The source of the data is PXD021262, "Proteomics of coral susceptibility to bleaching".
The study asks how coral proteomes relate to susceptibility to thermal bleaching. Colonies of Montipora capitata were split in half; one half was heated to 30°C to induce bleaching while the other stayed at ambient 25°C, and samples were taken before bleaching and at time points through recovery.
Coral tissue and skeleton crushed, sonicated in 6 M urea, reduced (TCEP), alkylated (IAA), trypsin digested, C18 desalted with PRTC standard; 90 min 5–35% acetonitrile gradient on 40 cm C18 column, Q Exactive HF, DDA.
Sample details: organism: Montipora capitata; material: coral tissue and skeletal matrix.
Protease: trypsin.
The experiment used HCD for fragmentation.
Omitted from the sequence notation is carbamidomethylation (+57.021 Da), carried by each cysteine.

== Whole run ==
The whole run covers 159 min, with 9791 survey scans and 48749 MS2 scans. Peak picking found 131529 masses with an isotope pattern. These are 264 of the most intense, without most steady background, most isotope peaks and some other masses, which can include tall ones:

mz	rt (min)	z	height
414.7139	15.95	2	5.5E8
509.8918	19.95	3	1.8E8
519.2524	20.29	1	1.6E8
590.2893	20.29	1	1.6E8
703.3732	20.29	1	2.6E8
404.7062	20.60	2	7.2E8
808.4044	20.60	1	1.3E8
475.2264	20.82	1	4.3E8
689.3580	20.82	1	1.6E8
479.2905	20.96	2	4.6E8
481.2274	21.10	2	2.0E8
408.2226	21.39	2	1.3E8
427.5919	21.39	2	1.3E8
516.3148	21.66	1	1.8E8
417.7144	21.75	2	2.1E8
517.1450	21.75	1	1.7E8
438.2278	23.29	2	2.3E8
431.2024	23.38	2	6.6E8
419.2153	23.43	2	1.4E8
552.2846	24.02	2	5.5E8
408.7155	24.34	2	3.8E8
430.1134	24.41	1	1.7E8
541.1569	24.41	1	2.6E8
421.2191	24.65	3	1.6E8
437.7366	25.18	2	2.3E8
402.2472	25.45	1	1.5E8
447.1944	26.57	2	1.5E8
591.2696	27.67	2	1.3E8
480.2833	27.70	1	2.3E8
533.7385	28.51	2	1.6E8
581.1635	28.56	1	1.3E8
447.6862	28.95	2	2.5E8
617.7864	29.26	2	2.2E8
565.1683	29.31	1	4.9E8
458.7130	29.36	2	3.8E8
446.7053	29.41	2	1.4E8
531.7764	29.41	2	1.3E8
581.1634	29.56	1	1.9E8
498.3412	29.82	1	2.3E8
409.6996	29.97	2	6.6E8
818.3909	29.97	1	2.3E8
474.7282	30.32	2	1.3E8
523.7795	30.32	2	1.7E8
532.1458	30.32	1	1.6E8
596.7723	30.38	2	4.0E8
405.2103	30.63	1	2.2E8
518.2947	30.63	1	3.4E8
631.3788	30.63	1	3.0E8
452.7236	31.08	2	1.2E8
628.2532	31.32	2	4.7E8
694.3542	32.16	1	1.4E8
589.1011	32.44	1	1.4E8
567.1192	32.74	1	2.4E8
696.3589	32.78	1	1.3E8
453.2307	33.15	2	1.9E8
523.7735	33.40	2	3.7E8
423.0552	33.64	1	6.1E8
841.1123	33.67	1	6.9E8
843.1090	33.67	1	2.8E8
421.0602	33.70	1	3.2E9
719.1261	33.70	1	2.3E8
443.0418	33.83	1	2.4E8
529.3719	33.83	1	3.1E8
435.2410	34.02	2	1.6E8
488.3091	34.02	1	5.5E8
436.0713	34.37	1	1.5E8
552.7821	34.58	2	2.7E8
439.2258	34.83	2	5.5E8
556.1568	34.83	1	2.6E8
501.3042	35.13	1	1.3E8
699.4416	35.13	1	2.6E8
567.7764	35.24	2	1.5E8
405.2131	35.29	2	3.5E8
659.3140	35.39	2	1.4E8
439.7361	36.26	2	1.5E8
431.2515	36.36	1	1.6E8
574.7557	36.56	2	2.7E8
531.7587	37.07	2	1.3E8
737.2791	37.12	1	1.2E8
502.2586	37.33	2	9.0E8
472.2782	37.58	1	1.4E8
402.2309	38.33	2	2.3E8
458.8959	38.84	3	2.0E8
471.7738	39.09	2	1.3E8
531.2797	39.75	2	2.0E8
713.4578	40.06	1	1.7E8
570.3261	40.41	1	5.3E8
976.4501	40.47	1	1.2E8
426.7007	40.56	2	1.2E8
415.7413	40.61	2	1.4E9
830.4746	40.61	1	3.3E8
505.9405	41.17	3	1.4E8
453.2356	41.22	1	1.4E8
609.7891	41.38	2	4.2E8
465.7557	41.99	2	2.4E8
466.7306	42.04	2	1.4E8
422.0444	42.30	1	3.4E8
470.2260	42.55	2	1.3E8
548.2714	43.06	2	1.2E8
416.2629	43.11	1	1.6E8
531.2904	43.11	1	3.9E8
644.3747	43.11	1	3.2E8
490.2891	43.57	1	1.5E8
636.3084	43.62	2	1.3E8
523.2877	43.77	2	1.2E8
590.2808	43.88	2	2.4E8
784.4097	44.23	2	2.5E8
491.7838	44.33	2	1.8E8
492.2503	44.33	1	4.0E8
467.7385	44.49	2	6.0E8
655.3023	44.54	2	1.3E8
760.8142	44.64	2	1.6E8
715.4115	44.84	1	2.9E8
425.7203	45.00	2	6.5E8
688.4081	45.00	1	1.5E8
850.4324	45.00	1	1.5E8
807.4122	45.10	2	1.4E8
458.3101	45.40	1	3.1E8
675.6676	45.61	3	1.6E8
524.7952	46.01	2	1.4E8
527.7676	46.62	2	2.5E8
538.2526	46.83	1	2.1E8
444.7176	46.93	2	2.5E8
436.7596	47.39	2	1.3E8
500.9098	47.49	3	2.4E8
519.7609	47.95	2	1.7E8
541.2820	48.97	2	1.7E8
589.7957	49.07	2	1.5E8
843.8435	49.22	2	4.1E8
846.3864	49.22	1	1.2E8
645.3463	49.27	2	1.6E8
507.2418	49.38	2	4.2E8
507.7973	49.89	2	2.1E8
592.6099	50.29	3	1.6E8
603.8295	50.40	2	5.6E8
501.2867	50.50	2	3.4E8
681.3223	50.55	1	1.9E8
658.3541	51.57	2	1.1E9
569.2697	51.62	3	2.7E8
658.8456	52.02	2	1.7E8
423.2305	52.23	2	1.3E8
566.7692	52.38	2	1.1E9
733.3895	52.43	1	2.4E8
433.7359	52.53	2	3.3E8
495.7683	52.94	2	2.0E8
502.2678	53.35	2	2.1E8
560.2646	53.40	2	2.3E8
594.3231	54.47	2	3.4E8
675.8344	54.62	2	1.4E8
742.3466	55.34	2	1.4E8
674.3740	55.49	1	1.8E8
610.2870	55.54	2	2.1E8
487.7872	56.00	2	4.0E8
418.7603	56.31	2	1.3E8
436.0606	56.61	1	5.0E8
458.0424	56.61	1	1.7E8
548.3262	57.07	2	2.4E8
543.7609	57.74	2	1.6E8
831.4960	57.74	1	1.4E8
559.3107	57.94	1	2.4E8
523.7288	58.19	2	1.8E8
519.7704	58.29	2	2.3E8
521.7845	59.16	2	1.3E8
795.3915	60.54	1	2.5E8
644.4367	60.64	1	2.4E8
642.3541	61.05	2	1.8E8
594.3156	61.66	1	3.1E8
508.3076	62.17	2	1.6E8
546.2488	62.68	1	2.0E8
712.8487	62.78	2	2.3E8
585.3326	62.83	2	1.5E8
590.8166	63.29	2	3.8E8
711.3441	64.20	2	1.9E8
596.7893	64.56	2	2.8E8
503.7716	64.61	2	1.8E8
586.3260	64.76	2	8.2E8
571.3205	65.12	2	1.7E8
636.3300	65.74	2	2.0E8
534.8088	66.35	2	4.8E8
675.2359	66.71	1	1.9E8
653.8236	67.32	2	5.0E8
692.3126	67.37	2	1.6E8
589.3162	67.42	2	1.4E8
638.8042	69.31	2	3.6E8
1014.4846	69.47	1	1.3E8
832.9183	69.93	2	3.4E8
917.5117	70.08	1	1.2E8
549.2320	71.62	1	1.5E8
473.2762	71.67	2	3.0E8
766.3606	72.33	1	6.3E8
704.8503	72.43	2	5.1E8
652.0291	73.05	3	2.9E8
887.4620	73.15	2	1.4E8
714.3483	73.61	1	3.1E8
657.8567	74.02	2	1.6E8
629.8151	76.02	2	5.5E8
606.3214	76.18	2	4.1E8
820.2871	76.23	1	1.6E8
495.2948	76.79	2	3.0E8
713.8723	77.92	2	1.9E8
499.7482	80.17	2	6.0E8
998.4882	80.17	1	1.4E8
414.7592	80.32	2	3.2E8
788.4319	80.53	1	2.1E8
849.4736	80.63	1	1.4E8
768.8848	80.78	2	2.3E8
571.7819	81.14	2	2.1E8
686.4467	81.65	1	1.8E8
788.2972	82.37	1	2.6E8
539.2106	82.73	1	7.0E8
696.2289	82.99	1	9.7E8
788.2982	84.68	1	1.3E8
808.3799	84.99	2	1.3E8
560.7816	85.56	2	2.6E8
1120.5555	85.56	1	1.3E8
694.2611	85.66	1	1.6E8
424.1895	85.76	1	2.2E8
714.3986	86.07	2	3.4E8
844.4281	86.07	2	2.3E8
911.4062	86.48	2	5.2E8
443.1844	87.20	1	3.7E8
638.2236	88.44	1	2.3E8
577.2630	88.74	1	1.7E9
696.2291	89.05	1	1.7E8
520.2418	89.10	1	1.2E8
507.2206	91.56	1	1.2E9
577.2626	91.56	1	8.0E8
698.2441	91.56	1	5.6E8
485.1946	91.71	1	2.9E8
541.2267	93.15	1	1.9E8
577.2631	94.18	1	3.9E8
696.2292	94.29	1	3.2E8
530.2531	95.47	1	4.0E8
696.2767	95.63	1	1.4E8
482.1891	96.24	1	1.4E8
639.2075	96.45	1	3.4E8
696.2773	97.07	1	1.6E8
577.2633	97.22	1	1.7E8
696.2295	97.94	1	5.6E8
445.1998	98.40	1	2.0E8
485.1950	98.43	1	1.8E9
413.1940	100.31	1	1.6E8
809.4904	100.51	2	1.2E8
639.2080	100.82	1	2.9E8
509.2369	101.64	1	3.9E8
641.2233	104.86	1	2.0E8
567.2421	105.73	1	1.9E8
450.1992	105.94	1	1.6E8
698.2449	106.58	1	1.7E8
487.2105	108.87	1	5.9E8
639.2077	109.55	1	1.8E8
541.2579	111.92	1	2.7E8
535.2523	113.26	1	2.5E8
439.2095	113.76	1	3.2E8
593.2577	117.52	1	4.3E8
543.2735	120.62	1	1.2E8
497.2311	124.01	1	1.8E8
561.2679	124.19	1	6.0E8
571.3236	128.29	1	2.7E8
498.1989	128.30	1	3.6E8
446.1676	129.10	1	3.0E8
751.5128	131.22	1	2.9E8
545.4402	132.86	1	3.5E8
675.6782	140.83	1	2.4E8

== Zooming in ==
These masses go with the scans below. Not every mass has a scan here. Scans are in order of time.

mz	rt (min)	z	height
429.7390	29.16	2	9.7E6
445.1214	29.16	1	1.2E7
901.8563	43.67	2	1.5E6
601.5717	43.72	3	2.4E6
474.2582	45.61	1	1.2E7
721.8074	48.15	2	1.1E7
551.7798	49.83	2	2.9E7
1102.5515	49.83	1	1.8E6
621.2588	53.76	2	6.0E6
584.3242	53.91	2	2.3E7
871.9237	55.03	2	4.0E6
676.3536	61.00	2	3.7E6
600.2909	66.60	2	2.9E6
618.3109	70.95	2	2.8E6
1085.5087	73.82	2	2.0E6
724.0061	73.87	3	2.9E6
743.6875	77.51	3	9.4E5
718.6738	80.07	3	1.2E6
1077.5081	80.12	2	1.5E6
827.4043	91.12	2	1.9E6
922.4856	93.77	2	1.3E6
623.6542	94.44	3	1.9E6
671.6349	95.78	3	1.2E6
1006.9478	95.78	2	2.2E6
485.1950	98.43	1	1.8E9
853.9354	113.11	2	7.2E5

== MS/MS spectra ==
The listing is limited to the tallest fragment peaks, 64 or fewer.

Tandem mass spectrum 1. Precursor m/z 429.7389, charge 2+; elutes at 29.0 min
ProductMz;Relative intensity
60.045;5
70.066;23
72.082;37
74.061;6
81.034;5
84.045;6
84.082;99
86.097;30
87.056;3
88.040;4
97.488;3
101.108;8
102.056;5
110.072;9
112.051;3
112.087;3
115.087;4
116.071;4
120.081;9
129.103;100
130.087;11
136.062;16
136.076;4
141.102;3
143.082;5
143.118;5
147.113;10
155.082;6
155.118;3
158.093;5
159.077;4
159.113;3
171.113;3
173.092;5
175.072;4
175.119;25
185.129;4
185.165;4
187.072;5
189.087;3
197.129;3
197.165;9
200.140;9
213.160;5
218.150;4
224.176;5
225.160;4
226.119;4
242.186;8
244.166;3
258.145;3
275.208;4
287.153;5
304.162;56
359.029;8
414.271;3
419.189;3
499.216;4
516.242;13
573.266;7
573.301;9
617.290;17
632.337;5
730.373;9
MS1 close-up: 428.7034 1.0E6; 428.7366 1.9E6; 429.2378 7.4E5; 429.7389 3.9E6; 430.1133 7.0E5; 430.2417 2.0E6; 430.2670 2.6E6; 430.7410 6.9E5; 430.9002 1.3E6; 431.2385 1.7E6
Annotation:
175.12,y1 +R
304.16,y2 +E
419.19,y3 +D
516.24,y4 +P
617.29,y5 +T
730.37,y6 +L
242.19,b2 +KL
158.09,y1-NH3
499.22,y4-NH3
224.18,b2-H2O
225.16,b2-NH3
101.11,a1
70.07,P immonium
74.06,T immonium
84.05,E-H2O immonium
84.08,K-NH3 immonium
86.10,L/I immonium
88.04,D immonium
102.06,E immonium
112.09,R-NH3 immonium
Possible sequences: {"KLTPDER": "secure"}

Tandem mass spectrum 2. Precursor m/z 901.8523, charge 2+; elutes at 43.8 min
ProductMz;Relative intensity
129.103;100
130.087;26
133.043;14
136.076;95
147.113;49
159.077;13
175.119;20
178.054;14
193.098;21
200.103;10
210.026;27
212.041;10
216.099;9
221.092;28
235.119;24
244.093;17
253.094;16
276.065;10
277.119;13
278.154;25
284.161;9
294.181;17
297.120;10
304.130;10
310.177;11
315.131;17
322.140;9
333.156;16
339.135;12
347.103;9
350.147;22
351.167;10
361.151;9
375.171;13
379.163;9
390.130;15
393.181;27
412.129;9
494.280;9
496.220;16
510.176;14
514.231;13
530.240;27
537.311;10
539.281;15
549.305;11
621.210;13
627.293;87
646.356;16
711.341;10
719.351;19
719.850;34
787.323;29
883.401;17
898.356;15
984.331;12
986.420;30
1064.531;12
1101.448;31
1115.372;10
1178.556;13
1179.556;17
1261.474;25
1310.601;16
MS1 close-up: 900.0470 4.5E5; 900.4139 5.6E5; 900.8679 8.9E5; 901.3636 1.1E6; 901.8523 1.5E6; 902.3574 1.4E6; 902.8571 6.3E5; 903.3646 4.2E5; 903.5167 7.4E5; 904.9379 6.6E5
Annotation:
147.11,y1 +K
278.15,y2 +M
393.18,y3 +D
530.24,y4 +H
627.29,y5 +P
787.32,y6 +C
986.42,y8 +AQ
1101.45,y9 +D
1261.47,y10 +C
221.09,b2 +YG
322.14,b3 +T
379.16,b4 +G
129.10,y1-H2O
130.09,y1-NH3
375.17,y3-H2O
898.36,y7-NH3
304.13,b3-H2O
361.15,b4-H2O
193.10,a2
351.17,a4
159.08,int GT
200.10,int AQ
216.10,int GTG
235.12,int PH
253.09,int HD
276.07,int CD
315.13,int DAQ
347.10,int CDA
350.15,int PHD
510.18,int CPHD
133.04,C(cam) immonium
136.08,Y immonium
Possible sequences: {"YGTGYCDAQCPHDMK": "secure"}

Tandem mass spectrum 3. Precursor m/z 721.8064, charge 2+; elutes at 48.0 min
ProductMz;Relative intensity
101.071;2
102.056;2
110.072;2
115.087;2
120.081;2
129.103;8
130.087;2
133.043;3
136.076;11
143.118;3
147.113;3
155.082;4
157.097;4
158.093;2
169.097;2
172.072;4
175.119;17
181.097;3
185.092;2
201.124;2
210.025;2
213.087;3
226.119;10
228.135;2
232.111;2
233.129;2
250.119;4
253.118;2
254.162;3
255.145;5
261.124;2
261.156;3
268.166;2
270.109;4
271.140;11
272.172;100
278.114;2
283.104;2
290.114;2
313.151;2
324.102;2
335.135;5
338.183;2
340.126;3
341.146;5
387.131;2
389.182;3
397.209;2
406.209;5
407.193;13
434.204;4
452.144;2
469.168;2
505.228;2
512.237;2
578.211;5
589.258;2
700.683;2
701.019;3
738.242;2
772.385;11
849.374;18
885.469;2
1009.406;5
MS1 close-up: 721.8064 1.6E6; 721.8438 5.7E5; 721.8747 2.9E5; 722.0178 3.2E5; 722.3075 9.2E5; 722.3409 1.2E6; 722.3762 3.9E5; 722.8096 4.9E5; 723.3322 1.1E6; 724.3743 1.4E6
Annotation: none
Possible sequences: unassigned

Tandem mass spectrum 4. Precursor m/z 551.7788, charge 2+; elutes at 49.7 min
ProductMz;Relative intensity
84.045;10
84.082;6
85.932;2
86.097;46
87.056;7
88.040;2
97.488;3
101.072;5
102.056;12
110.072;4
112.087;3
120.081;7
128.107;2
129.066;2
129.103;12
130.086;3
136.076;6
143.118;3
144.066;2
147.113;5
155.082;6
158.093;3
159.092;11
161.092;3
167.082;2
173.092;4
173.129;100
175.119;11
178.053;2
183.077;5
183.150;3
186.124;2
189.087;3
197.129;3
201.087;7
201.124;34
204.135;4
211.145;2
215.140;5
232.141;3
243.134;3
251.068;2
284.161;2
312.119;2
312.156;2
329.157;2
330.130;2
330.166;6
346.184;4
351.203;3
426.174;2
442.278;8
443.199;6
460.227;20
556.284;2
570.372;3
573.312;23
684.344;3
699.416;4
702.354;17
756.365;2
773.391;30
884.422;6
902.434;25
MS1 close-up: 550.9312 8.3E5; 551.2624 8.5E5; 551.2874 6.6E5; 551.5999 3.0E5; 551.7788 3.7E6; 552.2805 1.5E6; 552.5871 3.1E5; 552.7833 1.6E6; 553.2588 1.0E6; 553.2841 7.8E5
Annotation:
175.12,y1 +R
232.14,y2 +G
346.18,y3 +N
460.23,y4 +N
573.31,y5 +I
702.35,y6 +E
773.39,y7 +A
902.43,y8 +E
201.12,b2 +SL
330.17,b3 +E
158.09,y1-NH3
329.16,y3-NH3
443.20,y4-NH3
556.28,y5-NH3
684.34,y6-H2O
756.37,y7-NH3
884.42,y8-H2O
312.16,b3-H2O
173.13,a2
173.09,int EA-CO
183.08,int EA-H2O
201.09,int EA
215.14,int LE-CO
243.13,int LE
312.12,int EAE-H2O
330.13,int EAE
84.05,E-H2O immonium
86.10,L/I immonium
87.06,N immonium
102.06,E immonium
112.09,R-NH3 immonium
Possible sequences: {"SLEAEINNGR": "secure"}

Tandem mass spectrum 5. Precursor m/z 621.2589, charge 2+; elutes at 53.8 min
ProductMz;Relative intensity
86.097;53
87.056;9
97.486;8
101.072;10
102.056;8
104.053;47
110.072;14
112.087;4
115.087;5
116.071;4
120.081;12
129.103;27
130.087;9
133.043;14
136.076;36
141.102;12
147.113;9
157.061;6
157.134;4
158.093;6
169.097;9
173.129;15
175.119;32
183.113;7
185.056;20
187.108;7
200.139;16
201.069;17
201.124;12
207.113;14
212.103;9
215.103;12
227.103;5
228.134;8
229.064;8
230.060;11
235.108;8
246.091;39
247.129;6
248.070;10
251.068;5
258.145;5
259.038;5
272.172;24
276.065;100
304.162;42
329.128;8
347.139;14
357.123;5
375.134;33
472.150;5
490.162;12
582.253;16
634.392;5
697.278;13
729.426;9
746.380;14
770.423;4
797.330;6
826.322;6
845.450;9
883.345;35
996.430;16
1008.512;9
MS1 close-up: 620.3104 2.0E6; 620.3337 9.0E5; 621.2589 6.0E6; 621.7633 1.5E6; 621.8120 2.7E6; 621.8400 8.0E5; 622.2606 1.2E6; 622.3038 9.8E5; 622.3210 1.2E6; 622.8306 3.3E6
Annotation:
175.12,y1 +R
304.16,y2 +E
582.25,y4 +YD
697.28,y5 +D
826.32,y6 +E
883.35,y7 +G
996.43,y8 +L
246.09,b2 +MN
158.09,y1-NH3
229.06,b2-NH3
86.10,L/I immonium
87.06,N immonium
102.06,E immonium
104.05,M immonium
112.09,R-NH3 immonium
136.08,Y immonium
Possible sequences: {"MNLGEDYDER": "secure"}

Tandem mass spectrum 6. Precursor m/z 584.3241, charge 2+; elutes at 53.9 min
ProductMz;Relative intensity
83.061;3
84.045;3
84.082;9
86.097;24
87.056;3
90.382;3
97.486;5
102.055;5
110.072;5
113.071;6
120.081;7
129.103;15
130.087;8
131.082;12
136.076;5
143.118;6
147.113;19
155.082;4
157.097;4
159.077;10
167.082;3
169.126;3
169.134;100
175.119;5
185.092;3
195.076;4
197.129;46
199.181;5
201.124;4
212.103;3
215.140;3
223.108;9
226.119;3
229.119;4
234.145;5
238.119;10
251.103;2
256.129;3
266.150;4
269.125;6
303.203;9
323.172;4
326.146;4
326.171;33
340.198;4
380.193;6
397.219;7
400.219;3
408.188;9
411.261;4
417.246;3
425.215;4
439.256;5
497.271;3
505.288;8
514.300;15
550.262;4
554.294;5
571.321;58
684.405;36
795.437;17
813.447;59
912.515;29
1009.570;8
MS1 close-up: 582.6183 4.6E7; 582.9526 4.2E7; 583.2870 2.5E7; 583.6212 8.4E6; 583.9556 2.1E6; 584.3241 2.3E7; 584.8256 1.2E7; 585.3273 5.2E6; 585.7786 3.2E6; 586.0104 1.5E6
Annotation:
147.11,y1 +K
303.20,y3 +GV
417.25,y4 +N
514.30,y5 +P
571.32,y6 +G
684.41,y7 +L
813.45,y8 +E
912.52,y9 +V
1009.57,y10 +P
505.29,y10++
159.08,b2 +AS
256.13,b3 +P
129.10,y1-H2O
130.09,y1-NH3
400.22,y4-NH3
497.27,y5-NH3
554.29,y6-NH3
795.44,y8-H2O
238.12,b3-H2O
131.08,a2
155.08,int GP
157.10,int GV
167.08,int SP-H2O
169.13,int PV-CO
185.09,int SP
197.13,int PV
201.12,int VE-CO
212.10,int PN
229.12,int VE
269.13,int GPN
326.15,int GPNG
326.17,int PVE
439.26,int PVEL
84.05,E-H2O immonium
84.08,K-NH3 immonium
86.10,L/I immonium
87.06,N immonium
102.06,E immonium
Possible sequences: {"ASPVELGPNGVK": "secure"}

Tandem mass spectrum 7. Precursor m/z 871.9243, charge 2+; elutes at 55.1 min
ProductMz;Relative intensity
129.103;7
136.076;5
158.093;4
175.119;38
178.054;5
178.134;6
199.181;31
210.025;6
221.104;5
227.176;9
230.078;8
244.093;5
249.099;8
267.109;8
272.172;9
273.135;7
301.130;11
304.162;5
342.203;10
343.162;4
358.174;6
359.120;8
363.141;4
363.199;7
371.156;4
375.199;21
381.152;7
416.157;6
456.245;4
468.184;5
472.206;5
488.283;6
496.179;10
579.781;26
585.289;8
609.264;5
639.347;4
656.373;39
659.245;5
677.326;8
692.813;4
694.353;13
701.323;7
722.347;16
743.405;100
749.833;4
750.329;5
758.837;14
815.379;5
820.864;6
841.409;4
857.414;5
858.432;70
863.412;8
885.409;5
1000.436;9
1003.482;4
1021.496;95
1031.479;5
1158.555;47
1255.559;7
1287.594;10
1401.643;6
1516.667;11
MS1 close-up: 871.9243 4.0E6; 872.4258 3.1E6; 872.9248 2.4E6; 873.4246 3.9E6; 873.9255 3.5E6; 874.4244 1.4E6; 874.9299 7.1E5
Annotation: none
Possible sequences: unassigned

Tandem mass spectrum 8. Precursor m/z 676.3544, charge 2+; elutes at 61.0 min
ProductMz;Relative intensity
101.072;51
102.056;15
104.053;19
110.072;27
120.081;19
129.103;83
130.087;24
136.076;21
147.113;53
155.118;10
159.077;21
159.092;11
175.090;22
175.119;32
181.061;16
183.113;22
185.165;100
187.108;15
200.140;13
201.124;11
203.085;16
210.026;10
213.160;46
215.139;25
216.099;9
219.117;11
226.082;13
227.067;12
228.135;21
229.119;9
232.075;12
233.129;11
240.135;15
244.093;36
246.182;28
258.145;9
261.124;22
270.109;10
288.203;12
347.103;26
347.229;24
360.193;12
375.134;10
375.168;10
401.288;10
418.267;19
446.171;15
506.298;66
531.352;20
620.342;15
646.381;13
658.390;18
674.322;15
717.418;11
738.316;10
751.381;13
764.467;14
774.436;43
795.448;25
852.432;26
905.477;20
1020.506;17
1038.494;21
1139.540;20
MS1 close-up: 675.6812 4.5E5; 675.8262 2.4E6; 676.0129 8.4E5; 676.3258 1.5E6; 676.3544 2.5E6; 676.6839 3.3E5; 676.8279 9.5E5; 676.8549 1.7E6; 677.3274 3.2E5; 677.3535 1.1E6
Annotation:
147.11,y1 +K
246.18,y2 +V
506.30,y4 +PY
620.34,y5 +N
751.38,y6 +M
852.43,y7 +T
1038.49,y9 +GE
1139.54,y10 +T
213.16,b2 +VL
129.10,y1-H2O
130.09,y1-NH3
185.17,a2
360.19,int PYV
375.17,int NPY
102.06,E immonium
104.05,M immonium
136.08,Y immonium
Possible sequences: {"VLTGETMNPYVK": "secure"}

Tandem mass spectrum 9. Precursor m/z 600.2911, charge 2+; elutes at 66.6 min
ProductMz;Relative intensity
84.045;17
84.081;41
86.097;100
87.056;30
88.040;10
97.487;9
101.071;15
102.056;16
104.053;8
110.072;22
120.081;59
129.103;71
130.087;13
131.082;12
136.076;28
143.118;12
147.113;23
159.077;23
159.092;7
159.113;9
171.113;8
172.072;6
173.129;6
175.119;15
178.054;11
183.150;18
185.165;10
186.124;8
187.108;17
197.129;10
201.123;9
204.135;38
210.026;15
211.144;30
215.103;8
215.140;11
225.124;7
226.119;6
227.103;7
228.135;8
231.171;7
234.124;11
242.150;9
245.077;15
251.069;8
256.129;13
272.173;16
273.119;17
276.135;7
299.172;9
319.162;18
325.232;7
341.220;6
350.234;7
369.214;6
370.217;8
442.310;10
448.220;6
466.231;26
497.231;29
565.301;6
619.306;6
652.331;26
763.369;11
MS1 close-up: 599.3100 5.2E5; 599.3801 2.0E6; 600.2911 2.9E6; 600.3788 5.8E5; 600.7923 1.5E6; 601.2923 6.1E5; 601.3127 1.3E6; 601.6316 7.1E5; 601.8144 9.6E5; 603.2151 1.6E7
Annotation:
147.11,y1 +K
204.14,y2 +G
319.16,y3 +D
466.23,y4 +F
565.30,y5 +V
652.33,y6 +S
159.08,b2 +TG
273.12,b3 +N
129.10,y1-H2O
130.09,y1-NH3
186.12,y2-H2O
187.11,y2-NH3
448.22,y4-H2O
763.37,y7-NH3
131.08,a2
84.05,Q-NH3 immonium
84.08,K-NH3 immonium
87.06,N immonium
88.04,D immonium
101.07,Q immonium
120.08,F immonium
Possible sequences: {"TGNFQSVFDGK": "secure"}

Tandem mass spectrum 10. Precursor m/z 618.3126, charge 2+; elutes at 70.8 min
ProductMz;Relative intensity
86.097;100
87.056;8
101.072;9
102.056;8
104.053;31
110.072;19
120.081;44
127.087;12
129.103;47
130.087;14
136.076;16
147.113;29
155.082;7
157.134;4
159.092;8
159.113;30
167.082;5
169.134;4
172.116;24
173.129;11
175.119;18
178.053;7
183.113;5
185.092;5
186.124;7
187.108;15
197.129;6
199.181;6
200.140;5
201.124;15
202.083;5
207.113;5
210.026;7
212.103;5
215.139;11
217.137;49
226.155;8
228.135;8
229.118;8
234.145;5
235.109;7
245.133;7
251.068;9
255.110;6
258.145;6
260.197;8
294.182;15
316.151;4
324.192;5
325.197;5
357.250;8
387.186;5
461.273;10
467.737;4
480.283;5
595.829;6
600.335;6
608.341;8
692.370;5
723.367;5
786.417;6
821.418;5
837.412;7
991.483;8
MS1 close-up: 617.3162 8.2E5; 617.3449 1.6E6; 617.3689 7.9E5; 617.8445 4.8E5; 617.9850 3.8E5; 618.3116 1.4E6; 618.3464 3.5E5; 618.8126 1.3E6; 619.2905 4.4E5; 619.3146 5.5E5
Annotation:
147.11,y1 +K
260.20,y2 +I
461.27,y4 +SN
608.34,y5 +F
723.37,y6 +D
837.41,y7 +N
467.74,y8++ +P
991.48,y9 +G
245.13,b2 +ML
129.10,y1-H2O
130.09,y1-NH3
217.14,a2
127.09,int GP-CO
155.08,int GP
200.14,int NI-CO
202.08,int SN
207.11,int FS-CO
212.10,int PN
228.14,int NI
235.11,int FS
86.10,L/I immonium
87.06,N immonium
104.05,M immonium
120.08,F immonium
Possible sequences: {"MLGPNDFSNIK": "secure"}

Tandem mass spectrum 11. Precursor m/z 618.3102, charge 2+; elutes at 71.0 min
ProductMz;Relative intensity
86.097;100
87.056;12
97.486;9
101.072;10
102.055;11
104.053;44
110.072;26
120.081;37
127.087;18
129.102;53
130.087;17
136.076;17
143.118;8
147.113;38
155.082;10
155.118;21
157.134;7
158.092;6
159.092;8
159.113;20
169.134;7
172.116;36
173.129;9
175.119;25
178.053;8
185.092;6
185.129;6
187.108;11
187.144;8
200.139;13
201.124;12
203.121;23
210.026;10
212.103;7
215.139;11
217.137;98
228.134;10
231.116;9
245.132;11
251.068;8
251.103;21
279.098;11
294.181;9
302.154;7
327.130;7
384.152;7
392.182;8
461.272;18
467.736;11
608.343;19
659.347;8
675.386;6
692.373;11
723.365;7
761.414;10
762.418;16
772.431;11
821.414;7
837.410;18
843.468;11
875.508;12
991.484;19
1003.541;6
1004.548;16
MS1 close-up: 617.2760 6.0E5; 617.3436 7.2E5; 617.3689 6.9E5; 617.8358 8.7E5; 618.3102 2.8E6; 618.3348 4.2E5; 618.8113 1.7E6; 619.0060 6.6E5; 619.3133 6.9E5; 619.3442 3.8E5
Same precursor as scan 10 and at about the same time. Shared peaks include scan 10's b2, y1, y4, y5, y6, y7, y8++ and y9.
Annotation:
147.11,y1 +K
461.27,y4 +SNI
608.34,y5 +F
723.37,y6 +D
837.41,y7 +N
467.74,y8++ +P
991.48,y9 +G
245.13,b2 +ML
302.15,b3 +G
129.10,y1-H2O
130.09,y1-NH3
217.14,a2
127.09,int GP-CO
155.08,int GP
200.14,int NI-CO
212.10,int PN
228.13,int NI
327.13,int PND
384.15,int GPND
86.10,L/I immonium
87.06,N immonium
104.05,M immonium
120.08,F immonium
Possible sequences: {"MLGPNDFSNIK": "secure"}

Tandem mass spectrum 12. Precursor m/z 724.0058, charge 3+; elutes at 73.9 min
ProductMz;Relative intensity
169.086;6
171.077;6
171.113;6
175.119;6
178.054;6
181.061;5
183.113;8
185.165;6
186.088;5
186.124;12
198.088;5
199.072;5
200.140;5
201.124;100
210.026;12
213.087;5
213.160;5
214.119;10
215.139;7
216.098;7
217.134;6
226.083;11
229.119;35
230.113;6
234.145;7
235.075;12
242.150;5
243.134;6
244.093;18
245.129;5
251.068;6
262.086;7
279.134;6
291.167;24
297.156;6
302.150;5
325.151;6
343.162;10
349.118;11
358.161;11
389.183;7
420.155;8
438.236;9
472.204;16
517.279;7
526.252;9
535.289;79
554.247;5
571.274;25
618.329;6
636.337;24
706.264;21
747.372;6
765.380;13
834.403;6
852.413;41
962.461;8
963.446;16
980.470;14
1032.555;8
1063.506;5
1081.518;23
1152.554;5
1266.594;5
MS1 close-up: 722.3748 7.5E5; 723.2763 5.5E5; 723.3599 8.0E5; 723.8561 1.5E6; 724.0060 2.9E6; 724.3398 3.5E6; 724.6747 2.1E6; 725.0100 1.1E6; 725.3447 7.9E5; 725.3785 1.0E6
Annotation:
234.15,y2 +SK
291.17,y3 +G
438.24,y4 +F
535.29,y5 +P
636.34,y6 +T
765.38,y7 +E
852.41,y8 +S
980.47,y9 +Q
1081.52,y10 +T
1152.55,y11 +A
1266.59,y12 +N
229.12,b2 +DL
358.16,b3 +E
472.20,b4 +N
571.27,b5 +V
517.28,y5-H2O
618.33,y6-H2O
747.37,y7-H2O
834.40,y8-H2O
962.46,y9-H2O
963.45,y9-NH3
1063.51,y10-H2O
554.25,b5-NH3
201.12,a2
186.09,int NA
186.12,int NV-CO
198.09,int QS-H2O
214.12,int NV
215.14,int LE-CO
216.10,int QS
217.13,int PF-CO
226.08,int EN-H2O
230.11,int TQ
235.08,int SM[Oxidation]
243.13,int LE
244.09,int EN
245.13,int PF
262.09,int M[Oxidation]N
302.15,int PFG
325.15,int ENV-H2O
343.16,int ENV
349.12,int SM[Oxidation]N
389.18,int PFGS
420.16,int SM[Oxidation]NA
Possible sequences: {"DLENVVSM[Oxidation]NATQSETPFGSK": "secure"}

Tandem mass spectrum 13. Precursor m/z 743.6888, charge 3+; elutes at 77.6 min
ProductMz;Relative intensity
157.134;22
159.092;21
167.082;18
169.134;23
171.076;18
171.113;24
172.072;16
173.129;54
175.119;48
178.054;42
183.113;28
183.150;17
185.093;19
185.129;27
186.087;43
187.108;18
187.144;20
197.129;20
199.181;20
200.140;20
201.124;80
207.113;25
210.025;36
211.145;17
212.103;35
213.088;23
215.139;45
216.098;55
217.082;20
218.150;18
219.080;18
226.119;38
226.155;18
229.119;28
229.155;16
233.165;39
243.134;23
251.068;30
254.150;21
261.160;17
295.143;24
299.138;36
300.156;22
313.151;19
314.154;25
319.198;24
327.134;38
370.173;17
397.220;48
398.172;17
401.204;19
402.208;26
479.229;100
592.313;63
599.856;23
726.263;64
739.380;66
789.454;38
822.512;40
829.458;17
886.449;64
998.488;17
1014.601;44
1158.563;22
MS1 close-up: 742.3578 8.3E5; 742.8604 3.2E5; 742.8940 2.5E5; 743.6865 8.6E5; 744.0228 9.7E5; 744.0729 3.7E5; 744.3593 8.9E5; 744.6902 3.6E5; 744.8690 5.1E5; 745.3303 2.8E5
Annotation:
218.15,y2 +AK
319.20,y3 +T
479.23,y4 +C
592.31,y5 +I
739.38,y6 +F
886.45,y7 +F
1158.56,y10 +GSQ
201.12,b2 +LS
200.14,y2-H2O
183.11,b2-H2O
314.15,b3-H2O
173.13,a2
226.12,int AGP
295.14,int PNT-H2O
313.15,int PNT
370.17,int GPNT
Possible sequences: {"LSMANAGPNTNGSQFFICTAK": "probable"}

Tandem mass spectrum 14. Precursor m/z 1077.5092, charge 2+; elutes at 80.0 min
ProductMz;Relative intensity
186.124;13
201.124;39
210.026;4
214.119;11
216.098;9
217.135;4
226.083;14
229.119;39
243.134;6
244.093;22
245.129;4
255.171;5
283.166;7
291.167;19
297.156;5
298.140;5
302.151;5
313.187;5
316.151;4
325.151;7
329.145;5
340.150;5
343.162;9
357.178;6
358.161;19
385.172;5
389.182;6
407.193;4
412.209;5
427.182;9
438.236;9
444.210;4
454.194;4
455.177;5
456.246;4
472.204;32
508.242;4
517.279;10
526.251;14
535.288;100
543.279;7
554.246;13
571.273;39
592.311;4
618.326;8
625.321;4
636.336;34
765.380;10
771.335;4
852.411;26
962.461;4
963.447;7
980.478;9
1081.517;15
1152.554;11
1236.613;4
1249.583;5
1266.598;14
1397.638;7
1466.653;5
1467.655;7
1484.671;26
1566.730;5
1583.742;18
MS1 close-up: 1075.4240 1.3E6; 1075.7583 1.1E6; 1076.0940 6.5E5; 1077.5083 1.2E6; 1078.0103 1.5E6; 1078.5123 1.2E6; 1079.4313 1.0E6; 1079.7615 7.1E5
Against scan 12, the neutral mass is about 15.99 Da lighter. Shared peaks include that scan's y5, y6, y7, y8, y9, y10, y11 and y12.
Annotation:
291.17,y3 +GSK
438.24,y4 +F
535.29,y5 +P
636.34,y6 +T
765.38,y7 +E
852.41,y8 +S
980.48,y9 +Q
1081.52,y10 +T
1152.55,y11 +A
1266.60,y12 +N
1397.64,y13 +M
1484.67,y14 +S
1583.74,y15 +V
963.45,y18++ +ENV
229.12,b2 +DL
358.16,b3 +E
472.20,b4 +N
571.27,b5 +V
517.28,y5-H2O
618.33,y6-H2O
962.46,y9-H2O
1249.58,y12-NH3
1466.65,y14-H2O
1467.66,y14-NH3
340.15,b3-H2O
454.19,b4-H2O
455.18,b4-NH3
554.25,b5-NH3
201.12,a2
444.21,a4
543.28,a5
186.12,int NV-CO
214.12,int NV
216.10,int QS
217.14,int PF-CO
226.08,int EN-H2O
243.13,int LE
244.09,int EN
245.13,int PF
302.15,int PFG
313.19,int NVV
325.15,int ENV-H2O
343.16,int ENV
357.18,int LEN
389.18,int PFGS
456.25,int LENV
Possible sequences: {"DLENVVSMNATQSETPFGSK": "secure"}

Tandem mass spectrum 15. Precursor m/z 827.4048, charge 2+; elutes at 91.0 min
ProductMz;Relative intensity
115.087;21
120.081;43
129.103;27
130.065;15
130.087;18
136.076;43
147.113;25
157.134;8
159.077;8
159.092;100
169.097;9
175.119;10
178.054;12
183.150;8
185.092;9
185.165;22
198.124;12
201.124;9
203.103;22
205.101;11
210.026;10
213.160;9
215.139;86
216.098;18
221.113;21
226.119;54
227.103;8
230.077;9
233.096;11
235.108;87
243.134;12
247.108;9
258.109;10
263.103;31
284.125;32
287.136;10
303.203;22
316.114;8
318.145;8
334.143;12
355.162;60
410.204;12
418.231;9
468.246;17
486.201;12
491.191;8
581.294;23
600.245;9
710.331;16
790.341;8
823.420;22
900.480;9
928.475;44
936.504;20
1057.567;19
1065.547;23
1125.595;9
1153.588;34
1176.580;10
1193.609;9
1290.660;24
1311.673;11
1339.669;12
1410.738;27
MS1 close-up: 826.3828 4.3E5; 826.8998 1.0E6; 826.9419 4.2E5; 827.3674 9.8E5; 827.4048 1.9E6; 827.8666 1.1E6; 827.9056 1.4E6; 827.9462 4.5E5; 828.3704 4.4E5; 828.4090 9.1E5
Annotation:
147.11,y1 +K
303.20,y3 +GV
418.23,y4 +D
581.29,y5 +Y
710.33,y6 +E
823.42,y7 +L
936.50,y8 +L
1065.55,y9 +E
1193.61,y10 +Q
1290.66,y11 +P
263.10,b2 +DF
129.10,y1-H2O
130.09,y1-NH3
1176.58,y10-NH3
235.11,a2
355.16,int PQE
468.25,int PQEL
120.08,F immonium
136.08,Y immonium
Possible sequences: {"DFTPQELLEYDGVK": "secure"}

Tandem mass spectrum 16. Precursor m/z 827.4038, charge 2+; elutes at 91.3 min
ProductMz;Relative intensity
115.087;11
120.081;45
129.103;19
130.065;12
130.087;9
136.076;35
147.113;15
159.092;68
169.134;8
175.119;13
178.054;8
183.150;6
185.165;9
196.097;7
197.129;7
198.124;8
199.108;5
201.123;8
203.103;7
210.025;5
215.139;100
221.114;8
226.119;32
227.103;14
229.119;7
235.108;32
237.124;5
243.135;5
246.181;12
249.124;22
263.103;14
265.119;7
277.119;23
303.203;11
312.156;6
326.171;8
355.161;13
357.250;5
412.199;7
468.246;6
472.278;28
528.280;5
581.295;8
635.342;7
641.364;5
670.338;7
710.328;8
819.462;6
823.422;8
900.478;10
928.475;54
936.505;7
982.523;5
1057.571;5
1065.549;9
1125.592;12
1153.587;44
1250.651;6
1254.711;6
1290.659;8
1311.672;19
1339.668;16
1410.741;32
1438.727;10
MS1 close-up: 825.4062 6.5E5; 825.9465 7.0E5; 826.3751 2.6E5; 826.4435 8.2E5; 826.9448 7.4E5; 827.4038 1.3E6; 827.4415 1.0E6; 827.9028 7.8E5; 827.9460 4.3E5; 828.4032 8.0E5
Same precursor as scan 15 and at about the same time. Shared peaks include that scan's b2, y1, y3, y5, y7, y8, y9 and y11.
Annotation:
147.11,y1 +K
246.18,y2 +V
303.20,y3 +G
581.30,y5 +YD
823.42,y7 +LE
936.51,y8 +L
1065.55,y9 +E
1290.66,y11 +PQ
263.10,b2 +DF
129.10,y1-H2O
130.09,y1-NH3
235.11,a2
355.16,int PQE
468.25,int PQEL
120.08,F immonium
136.08,Y immonium
Possible sequences: {"DFTPQELLEYDGVK": "secure"}
Probable second peptide in the scan: FEMTYYALYPEVK (2+, m/z 827.40): b2 277.12, y4 472.28, y5 635.34, y7 819.46, y8 982.52

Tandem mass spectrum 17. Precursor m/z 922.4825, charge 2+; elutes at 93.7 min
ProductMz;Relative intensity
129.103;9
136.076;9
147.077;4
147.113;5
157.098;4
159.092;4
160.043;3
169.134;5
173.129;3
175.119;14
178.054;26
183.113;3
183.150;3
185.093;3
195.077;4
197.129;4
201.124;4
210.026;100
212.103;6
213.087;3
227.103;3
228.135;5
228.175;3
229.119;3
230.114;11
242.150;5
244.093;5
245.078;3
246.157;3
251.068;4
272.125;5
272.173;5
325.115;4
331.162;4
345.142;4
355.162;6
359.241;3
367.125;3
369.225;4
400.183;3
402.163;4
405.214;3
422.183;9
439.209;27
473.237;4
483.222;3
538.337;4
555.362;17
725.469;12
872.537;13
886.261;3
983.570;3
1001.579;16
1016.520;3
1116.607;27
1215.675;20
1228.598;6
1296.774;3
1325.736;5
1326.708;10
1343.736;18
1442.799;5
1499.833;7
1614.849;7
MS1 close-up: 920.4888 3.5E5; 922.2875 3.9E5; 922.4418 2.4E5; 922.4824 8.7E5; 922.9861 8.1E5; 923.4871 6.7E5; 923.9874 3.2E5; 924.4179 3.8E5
Annotation:
175.12,y1 +R
246.16,y2 +A
359.24,y3 +L
555.36,y5 +PV
725.47,y7 +GL
872.54,y8 +F
1001.58,y9 +E
1116.61,y10 +D
1215.68,y11 +V
1343.74,y12 +Q
1442.80,y13 +V
1499.83,y14 +G
1614.85,y15 +D
230.11,b2 +TQ
345.14,b3 +D
402.16,b4 +G
538.34,y5-NH3
983.57,y9-H2O
1325.74,y12-H2O
1326.71,y12-NH3
212.10,b2-H2O
213.09,b2-NH3
483.22,b5-H2O
129.10,int GV-CO
157.10,int GV
169.13,int PV-CO
197.13,int PV
228.14,int VQ
244.09,int QD
245.08,int DE
272.13,int DGV
400.18,int QDGV
Possible sequences: {"TQDGVQVDEFGLPVLAR": "secure"}

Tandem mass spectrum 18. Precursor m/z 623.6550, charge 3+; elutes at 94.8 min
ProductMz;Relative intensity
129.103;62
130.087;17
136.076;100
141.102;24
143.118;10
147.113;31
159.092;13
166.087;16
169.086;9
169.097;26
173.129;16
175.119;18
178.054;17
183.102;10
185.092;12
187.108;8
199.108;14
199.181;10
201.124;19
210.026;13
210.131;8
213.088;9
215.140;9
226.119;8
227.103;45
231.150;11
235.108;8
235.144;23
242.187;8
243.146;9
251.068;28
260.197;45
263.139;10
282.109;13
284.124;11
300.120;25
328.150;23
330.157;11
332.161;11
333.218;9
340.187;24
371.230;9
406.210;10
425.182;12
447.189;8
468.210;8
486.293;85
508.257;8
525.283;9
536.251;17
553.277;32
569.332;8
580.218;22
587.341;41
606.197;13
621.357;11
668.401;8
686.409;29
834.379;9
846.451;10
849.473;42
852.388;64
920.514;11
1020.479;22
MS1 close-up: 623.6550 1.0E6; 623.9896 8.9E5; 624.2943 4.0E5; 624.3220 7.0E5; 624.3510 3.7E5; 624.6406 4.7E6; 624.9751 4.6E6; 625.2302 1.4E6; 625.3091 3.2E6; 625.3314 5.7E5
Annotation:
147.11,y1 +K
260.20,y2 +I
486.29,y4 +PE
587.34,y5 +T
686.41,y6 +V
849.47,y7 +Y
920.51,y8 +A
243.15,b2 +KN
406.21,b3 +Y
553.28,b4 +F
852.39,b7 +PSD
1020.48,b9 +PA
129.10,y1-H2O
130.09,y1-NH3
242.19,y2-H2O
371.23,y3-H2O
569.33,y5-H2O
668.40,y6-H2O
226.12,b2-NH3
536.25,b4-NH3
834.38,b7-H2O
525.28,a4
141.10,int PA-CO
169.10,int PA
173.13,int VT-CO
185.09,int PS
199.11,int TP
201.12,int VT
213.09,int DP
227.10,int PE
235.11,int AY
235.14,int YV-CO
263.14,int YV
282.11,int PSD-H2O
284.12,int DPA
300.12,int PSD
328.15,int TPE
332.16,int FPS
340.19,int PEI
425.18,int NYF
447.19,int FPSD
468.21,int PSDPA
136.08,Y immonium
Possible sequences: {"KNYFPSDPAYVTPEIK": "secure"}

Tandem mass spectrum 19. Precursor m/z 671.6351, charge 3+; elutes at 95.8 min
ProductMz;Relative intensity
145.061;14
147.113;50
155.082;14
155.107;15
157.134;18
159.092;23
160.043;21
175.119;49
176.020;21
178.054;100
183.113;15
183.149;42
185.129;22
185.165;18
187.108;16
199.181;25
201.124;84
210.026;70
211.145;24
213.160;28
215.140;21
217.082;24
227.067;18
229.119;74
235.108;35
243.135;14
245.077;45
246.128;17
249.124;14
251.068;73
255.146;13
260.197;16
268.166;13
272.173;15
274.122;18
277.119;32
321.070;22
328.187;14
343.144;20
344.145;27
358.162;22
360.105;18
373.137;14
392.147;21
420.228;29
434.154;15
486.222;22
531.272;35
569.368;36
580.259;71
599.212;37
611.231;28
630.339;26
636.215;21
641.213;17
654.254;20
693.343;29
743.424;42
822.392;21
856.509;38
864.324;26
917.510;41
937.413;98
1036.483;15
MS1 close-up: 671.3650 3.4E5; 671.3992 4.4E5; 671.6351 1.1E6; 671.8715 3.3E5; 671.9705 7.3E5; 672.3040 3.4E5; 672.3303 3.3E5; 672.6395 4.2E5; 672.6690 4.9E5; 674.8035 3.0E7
Annotation:
147.11,y1 +K
260.20,y2 +I
420.23,y3 +C
580.26,y4 +C
693.34,y5 +L
822.39,y6 +E
937.41,y7 +D
1036.48,y8 +V
229.12,b2 +VE
864.32,b7
201.12,a2
328.19,int DLV
344.15,int VDE
358.16,int EDL
360.11,int DED
392.15,int FED
434.15,int LCC
Possible sequences: {"VEFEDEDLVDELCCIK": "secure"}

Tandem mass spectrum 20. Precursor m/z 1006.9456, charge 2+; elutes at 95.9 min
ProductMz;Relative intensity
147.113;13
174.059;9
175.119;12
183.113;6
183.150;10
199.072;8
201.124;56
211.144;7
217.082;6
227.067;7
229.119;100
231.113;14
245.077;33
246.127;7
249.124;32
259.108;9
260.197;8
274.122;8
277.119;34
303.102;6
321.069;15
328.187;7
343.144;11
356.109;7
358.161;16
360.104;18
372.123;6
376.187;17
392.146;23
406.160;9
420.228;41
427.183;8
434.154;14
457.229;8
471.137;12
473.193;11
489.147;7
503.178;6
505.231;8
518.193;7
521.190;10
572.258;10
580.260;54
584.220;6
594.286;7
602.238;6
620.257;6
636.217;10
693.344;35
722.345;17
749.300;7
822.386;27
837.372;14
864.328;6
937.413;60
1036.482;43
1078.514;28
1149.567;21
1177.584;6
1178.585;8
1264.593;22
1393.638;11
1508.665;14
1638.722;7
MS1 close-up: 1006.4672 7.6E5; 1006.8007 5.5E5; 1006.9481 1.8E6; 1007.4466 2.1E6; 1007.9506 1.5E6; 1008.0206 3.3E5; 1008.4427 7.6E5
The same neutral mass as scan 19, in a different charge state and at about the same time. Recurring here: that scan's y1, y2, y3, y4, y5, y6, y7 and y8.
Annotation:
147.11,y1 +K
260.20,y2 +I
420.23,y3 +C
580.26,y4 +C
693.34,y5 +L
822.39,y6 +E
937.41,y7 +D
1036.48,y8 +V
1149.57,y9 +L
1264.59,y10 +D
1393.64,y11 +E
1508.67,y12 +D
229.12,b2 +VE
376.19,b3 +F
505.23,b4 +E
620.26,b5 +D
749.30,b6 +E
864.33,b7 +D
201.12,a2
217.08,int ED-CO
227.07,int ED-H2O
245.08,int ED
246.13,int LC-CO
249.12,int EF-CO
259.11,int EF-H2O
274.12,int LC
277.12,int EF
321.07,int CC
328.19,int DLV
358.16,int EDL
360.10,int DED
392.15,int FED
406.16,int EFE
434.15,int LCC
457.23,int EDLV
489.15,int EDED
518.19,int DELC
521.19,int EFED
Possible sequences: {"VEFEDEDLVDELCCIK": "secure"}

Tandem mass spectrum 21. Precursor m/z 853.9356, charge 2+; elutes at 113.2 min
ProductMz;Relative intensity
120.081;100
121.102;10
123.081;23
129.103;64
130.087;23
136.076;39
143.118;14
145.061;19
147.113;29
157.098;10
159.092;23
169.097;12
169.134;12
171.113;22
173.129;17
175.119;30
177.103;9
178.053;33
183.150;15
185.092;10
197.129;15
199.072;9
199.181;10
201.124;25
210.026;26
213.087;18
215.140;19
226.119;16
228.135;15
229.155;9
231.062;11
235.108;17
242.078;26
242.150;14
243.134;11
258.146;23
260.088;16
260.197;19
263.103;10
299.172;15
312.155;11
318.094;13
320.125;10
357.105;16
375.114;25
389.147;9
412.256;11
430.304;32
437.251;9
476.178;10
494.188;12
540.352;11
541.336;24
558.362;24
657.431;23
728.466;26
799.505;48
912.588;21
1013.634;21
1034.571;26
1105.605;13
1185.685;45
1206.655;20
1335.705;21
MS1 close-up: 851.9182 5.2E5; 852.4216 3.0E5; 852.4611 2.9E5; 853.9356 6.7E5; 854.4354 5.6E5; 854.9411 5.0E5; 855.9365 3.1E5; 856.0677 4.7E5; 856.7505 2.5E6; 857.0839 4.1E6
Annotation:
147.11,y1 +K
260.20,y2 +L
430.30,y4 +GL
558.36,y5 +Q
657.43,y6 +V
728.47,y7 +A
799.51,y8 +A
912.59,y9 +L
1013.63,y10 +T
1185.69,y12 +GD
145.06,b2 +GS
260.09,b3 +D
375.11,b4 +D
129.10,y1-H2O
130.09,y1-NH3
541.34,y5-NH3
242.08,b3-H2O
357.11,b4-H2O
143.12,int AV-CO
171.11,int AV
197.13,int TL-H2O
215.14,int TL
228.14,int VQ
231.06,int DD
235.11,int DF-CO
242.15,int AAV
263.10,int DF
299.17,int AVQ
318.09,int SDD
320.13,int DFG
412.26,int QGLL
120.08,F immonium
Possible sequences: {"GSDDFGDTLAAVQGLLK": "secure"}

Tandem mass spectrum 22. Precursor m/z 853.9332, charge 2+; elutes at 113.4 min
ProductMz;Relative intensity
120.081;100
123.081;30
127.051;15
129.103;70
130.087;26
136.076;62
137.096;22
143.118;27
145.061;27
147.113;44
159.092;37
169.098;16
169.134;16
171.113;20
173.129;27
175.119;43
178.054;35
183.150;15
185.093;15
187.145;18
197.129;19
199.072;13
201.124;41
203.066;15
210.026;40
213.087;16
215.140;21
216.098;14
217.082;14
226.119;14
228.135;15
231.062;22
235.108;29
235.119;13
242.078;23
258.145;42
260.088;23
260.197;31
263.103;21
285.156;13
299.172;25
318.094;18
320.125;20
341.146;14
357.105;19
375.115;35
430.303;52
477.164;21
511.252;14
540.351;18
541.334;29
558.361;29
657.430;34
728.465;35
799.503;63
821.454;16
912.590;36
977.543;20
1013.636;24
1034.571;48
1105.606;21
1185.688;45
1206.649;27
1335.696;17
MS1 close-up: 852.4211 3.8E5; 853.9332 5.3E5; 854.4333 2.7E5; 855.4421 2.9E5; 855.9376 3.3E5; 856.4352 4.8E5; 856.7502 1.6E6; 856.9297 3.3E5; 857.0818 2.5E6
Same precursor as scan 21 and at about the same time. Shared peaks include that scan's y4, y5, y6, y7, y8, y9, y10 and y12.
Annotation:
147.11,y1 +K
260.20,y2 +L
430.30,y4 +GL
558.36,y5 +Q
657.43,y6 +V
728.47,y7 +A
799.50,y8 +A
912.59,y9 +L
1013.64,y10 +T
1185.69,y12 +GD
145.06,b2 +GS
260.09,b3 +D
375.12,b4 +D
129.10,y1-H2O
130.09,y1-NH3
541.33,y5-NH3
127.05,b2-H2O
242.08,b3-H2O
357.11,b4-H2O
285.16,int VQG
299.17,int AVQ
318.09,int SDD
320.13,int DFG
120.08,F immonium
Possible sequences: {"GSDDFGDTLAAVQGLLK": "secure"}

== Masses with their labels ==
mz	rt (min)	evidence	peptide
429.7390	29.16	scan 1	KLTPDER
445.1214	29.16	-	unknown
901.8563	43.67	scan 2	YGTGYCDAQCPHDMK
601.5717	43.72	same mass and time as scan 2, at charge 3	YGTGYCDAQCPHDMK
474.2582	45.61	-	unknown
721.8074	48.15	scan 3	unknown
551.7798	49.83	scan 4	SLEAEINNGR
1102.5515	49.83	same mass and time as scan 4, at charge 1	SLEAEINNGR
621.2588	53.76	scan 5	MNLGEDYDER
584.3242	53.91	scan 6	ASPVELGPNGVK
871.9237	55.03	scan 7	unknown
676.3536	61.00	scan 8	VLTGETMNPYVK
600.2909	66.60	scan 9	TGNFQSVFDGK
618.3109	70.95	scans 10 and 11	MLGPNDFSNIK
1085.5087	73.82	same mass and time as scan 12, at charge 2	DLENVVSM[Oxidation]NATQSETPFGSK
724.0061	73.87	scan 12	DLENVVSM[Oxidation]NATQSETPFGSK
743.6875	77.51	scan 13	LSMANAGPNTNGSQFFICTAK
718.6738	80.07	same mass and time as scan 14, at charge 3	DLENVVSMNATQSETPFGSK
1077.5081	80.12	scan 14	DLENVVSMNATQSETPFGSK
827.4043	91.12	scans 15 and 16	DFTPQELLEYDGVK
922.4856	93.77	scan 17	TQDGVQVDEFGLPVLAR
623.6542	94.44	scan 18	KNYFPSDPAYVTPEIK
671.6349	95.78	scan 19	VEFEDEDLVDELCCIK
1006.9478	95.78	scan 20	VEFEDEDLVDELCCIK
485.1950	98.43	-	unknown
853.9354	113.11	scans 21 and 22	GSDDFGDTLAAVQGLLK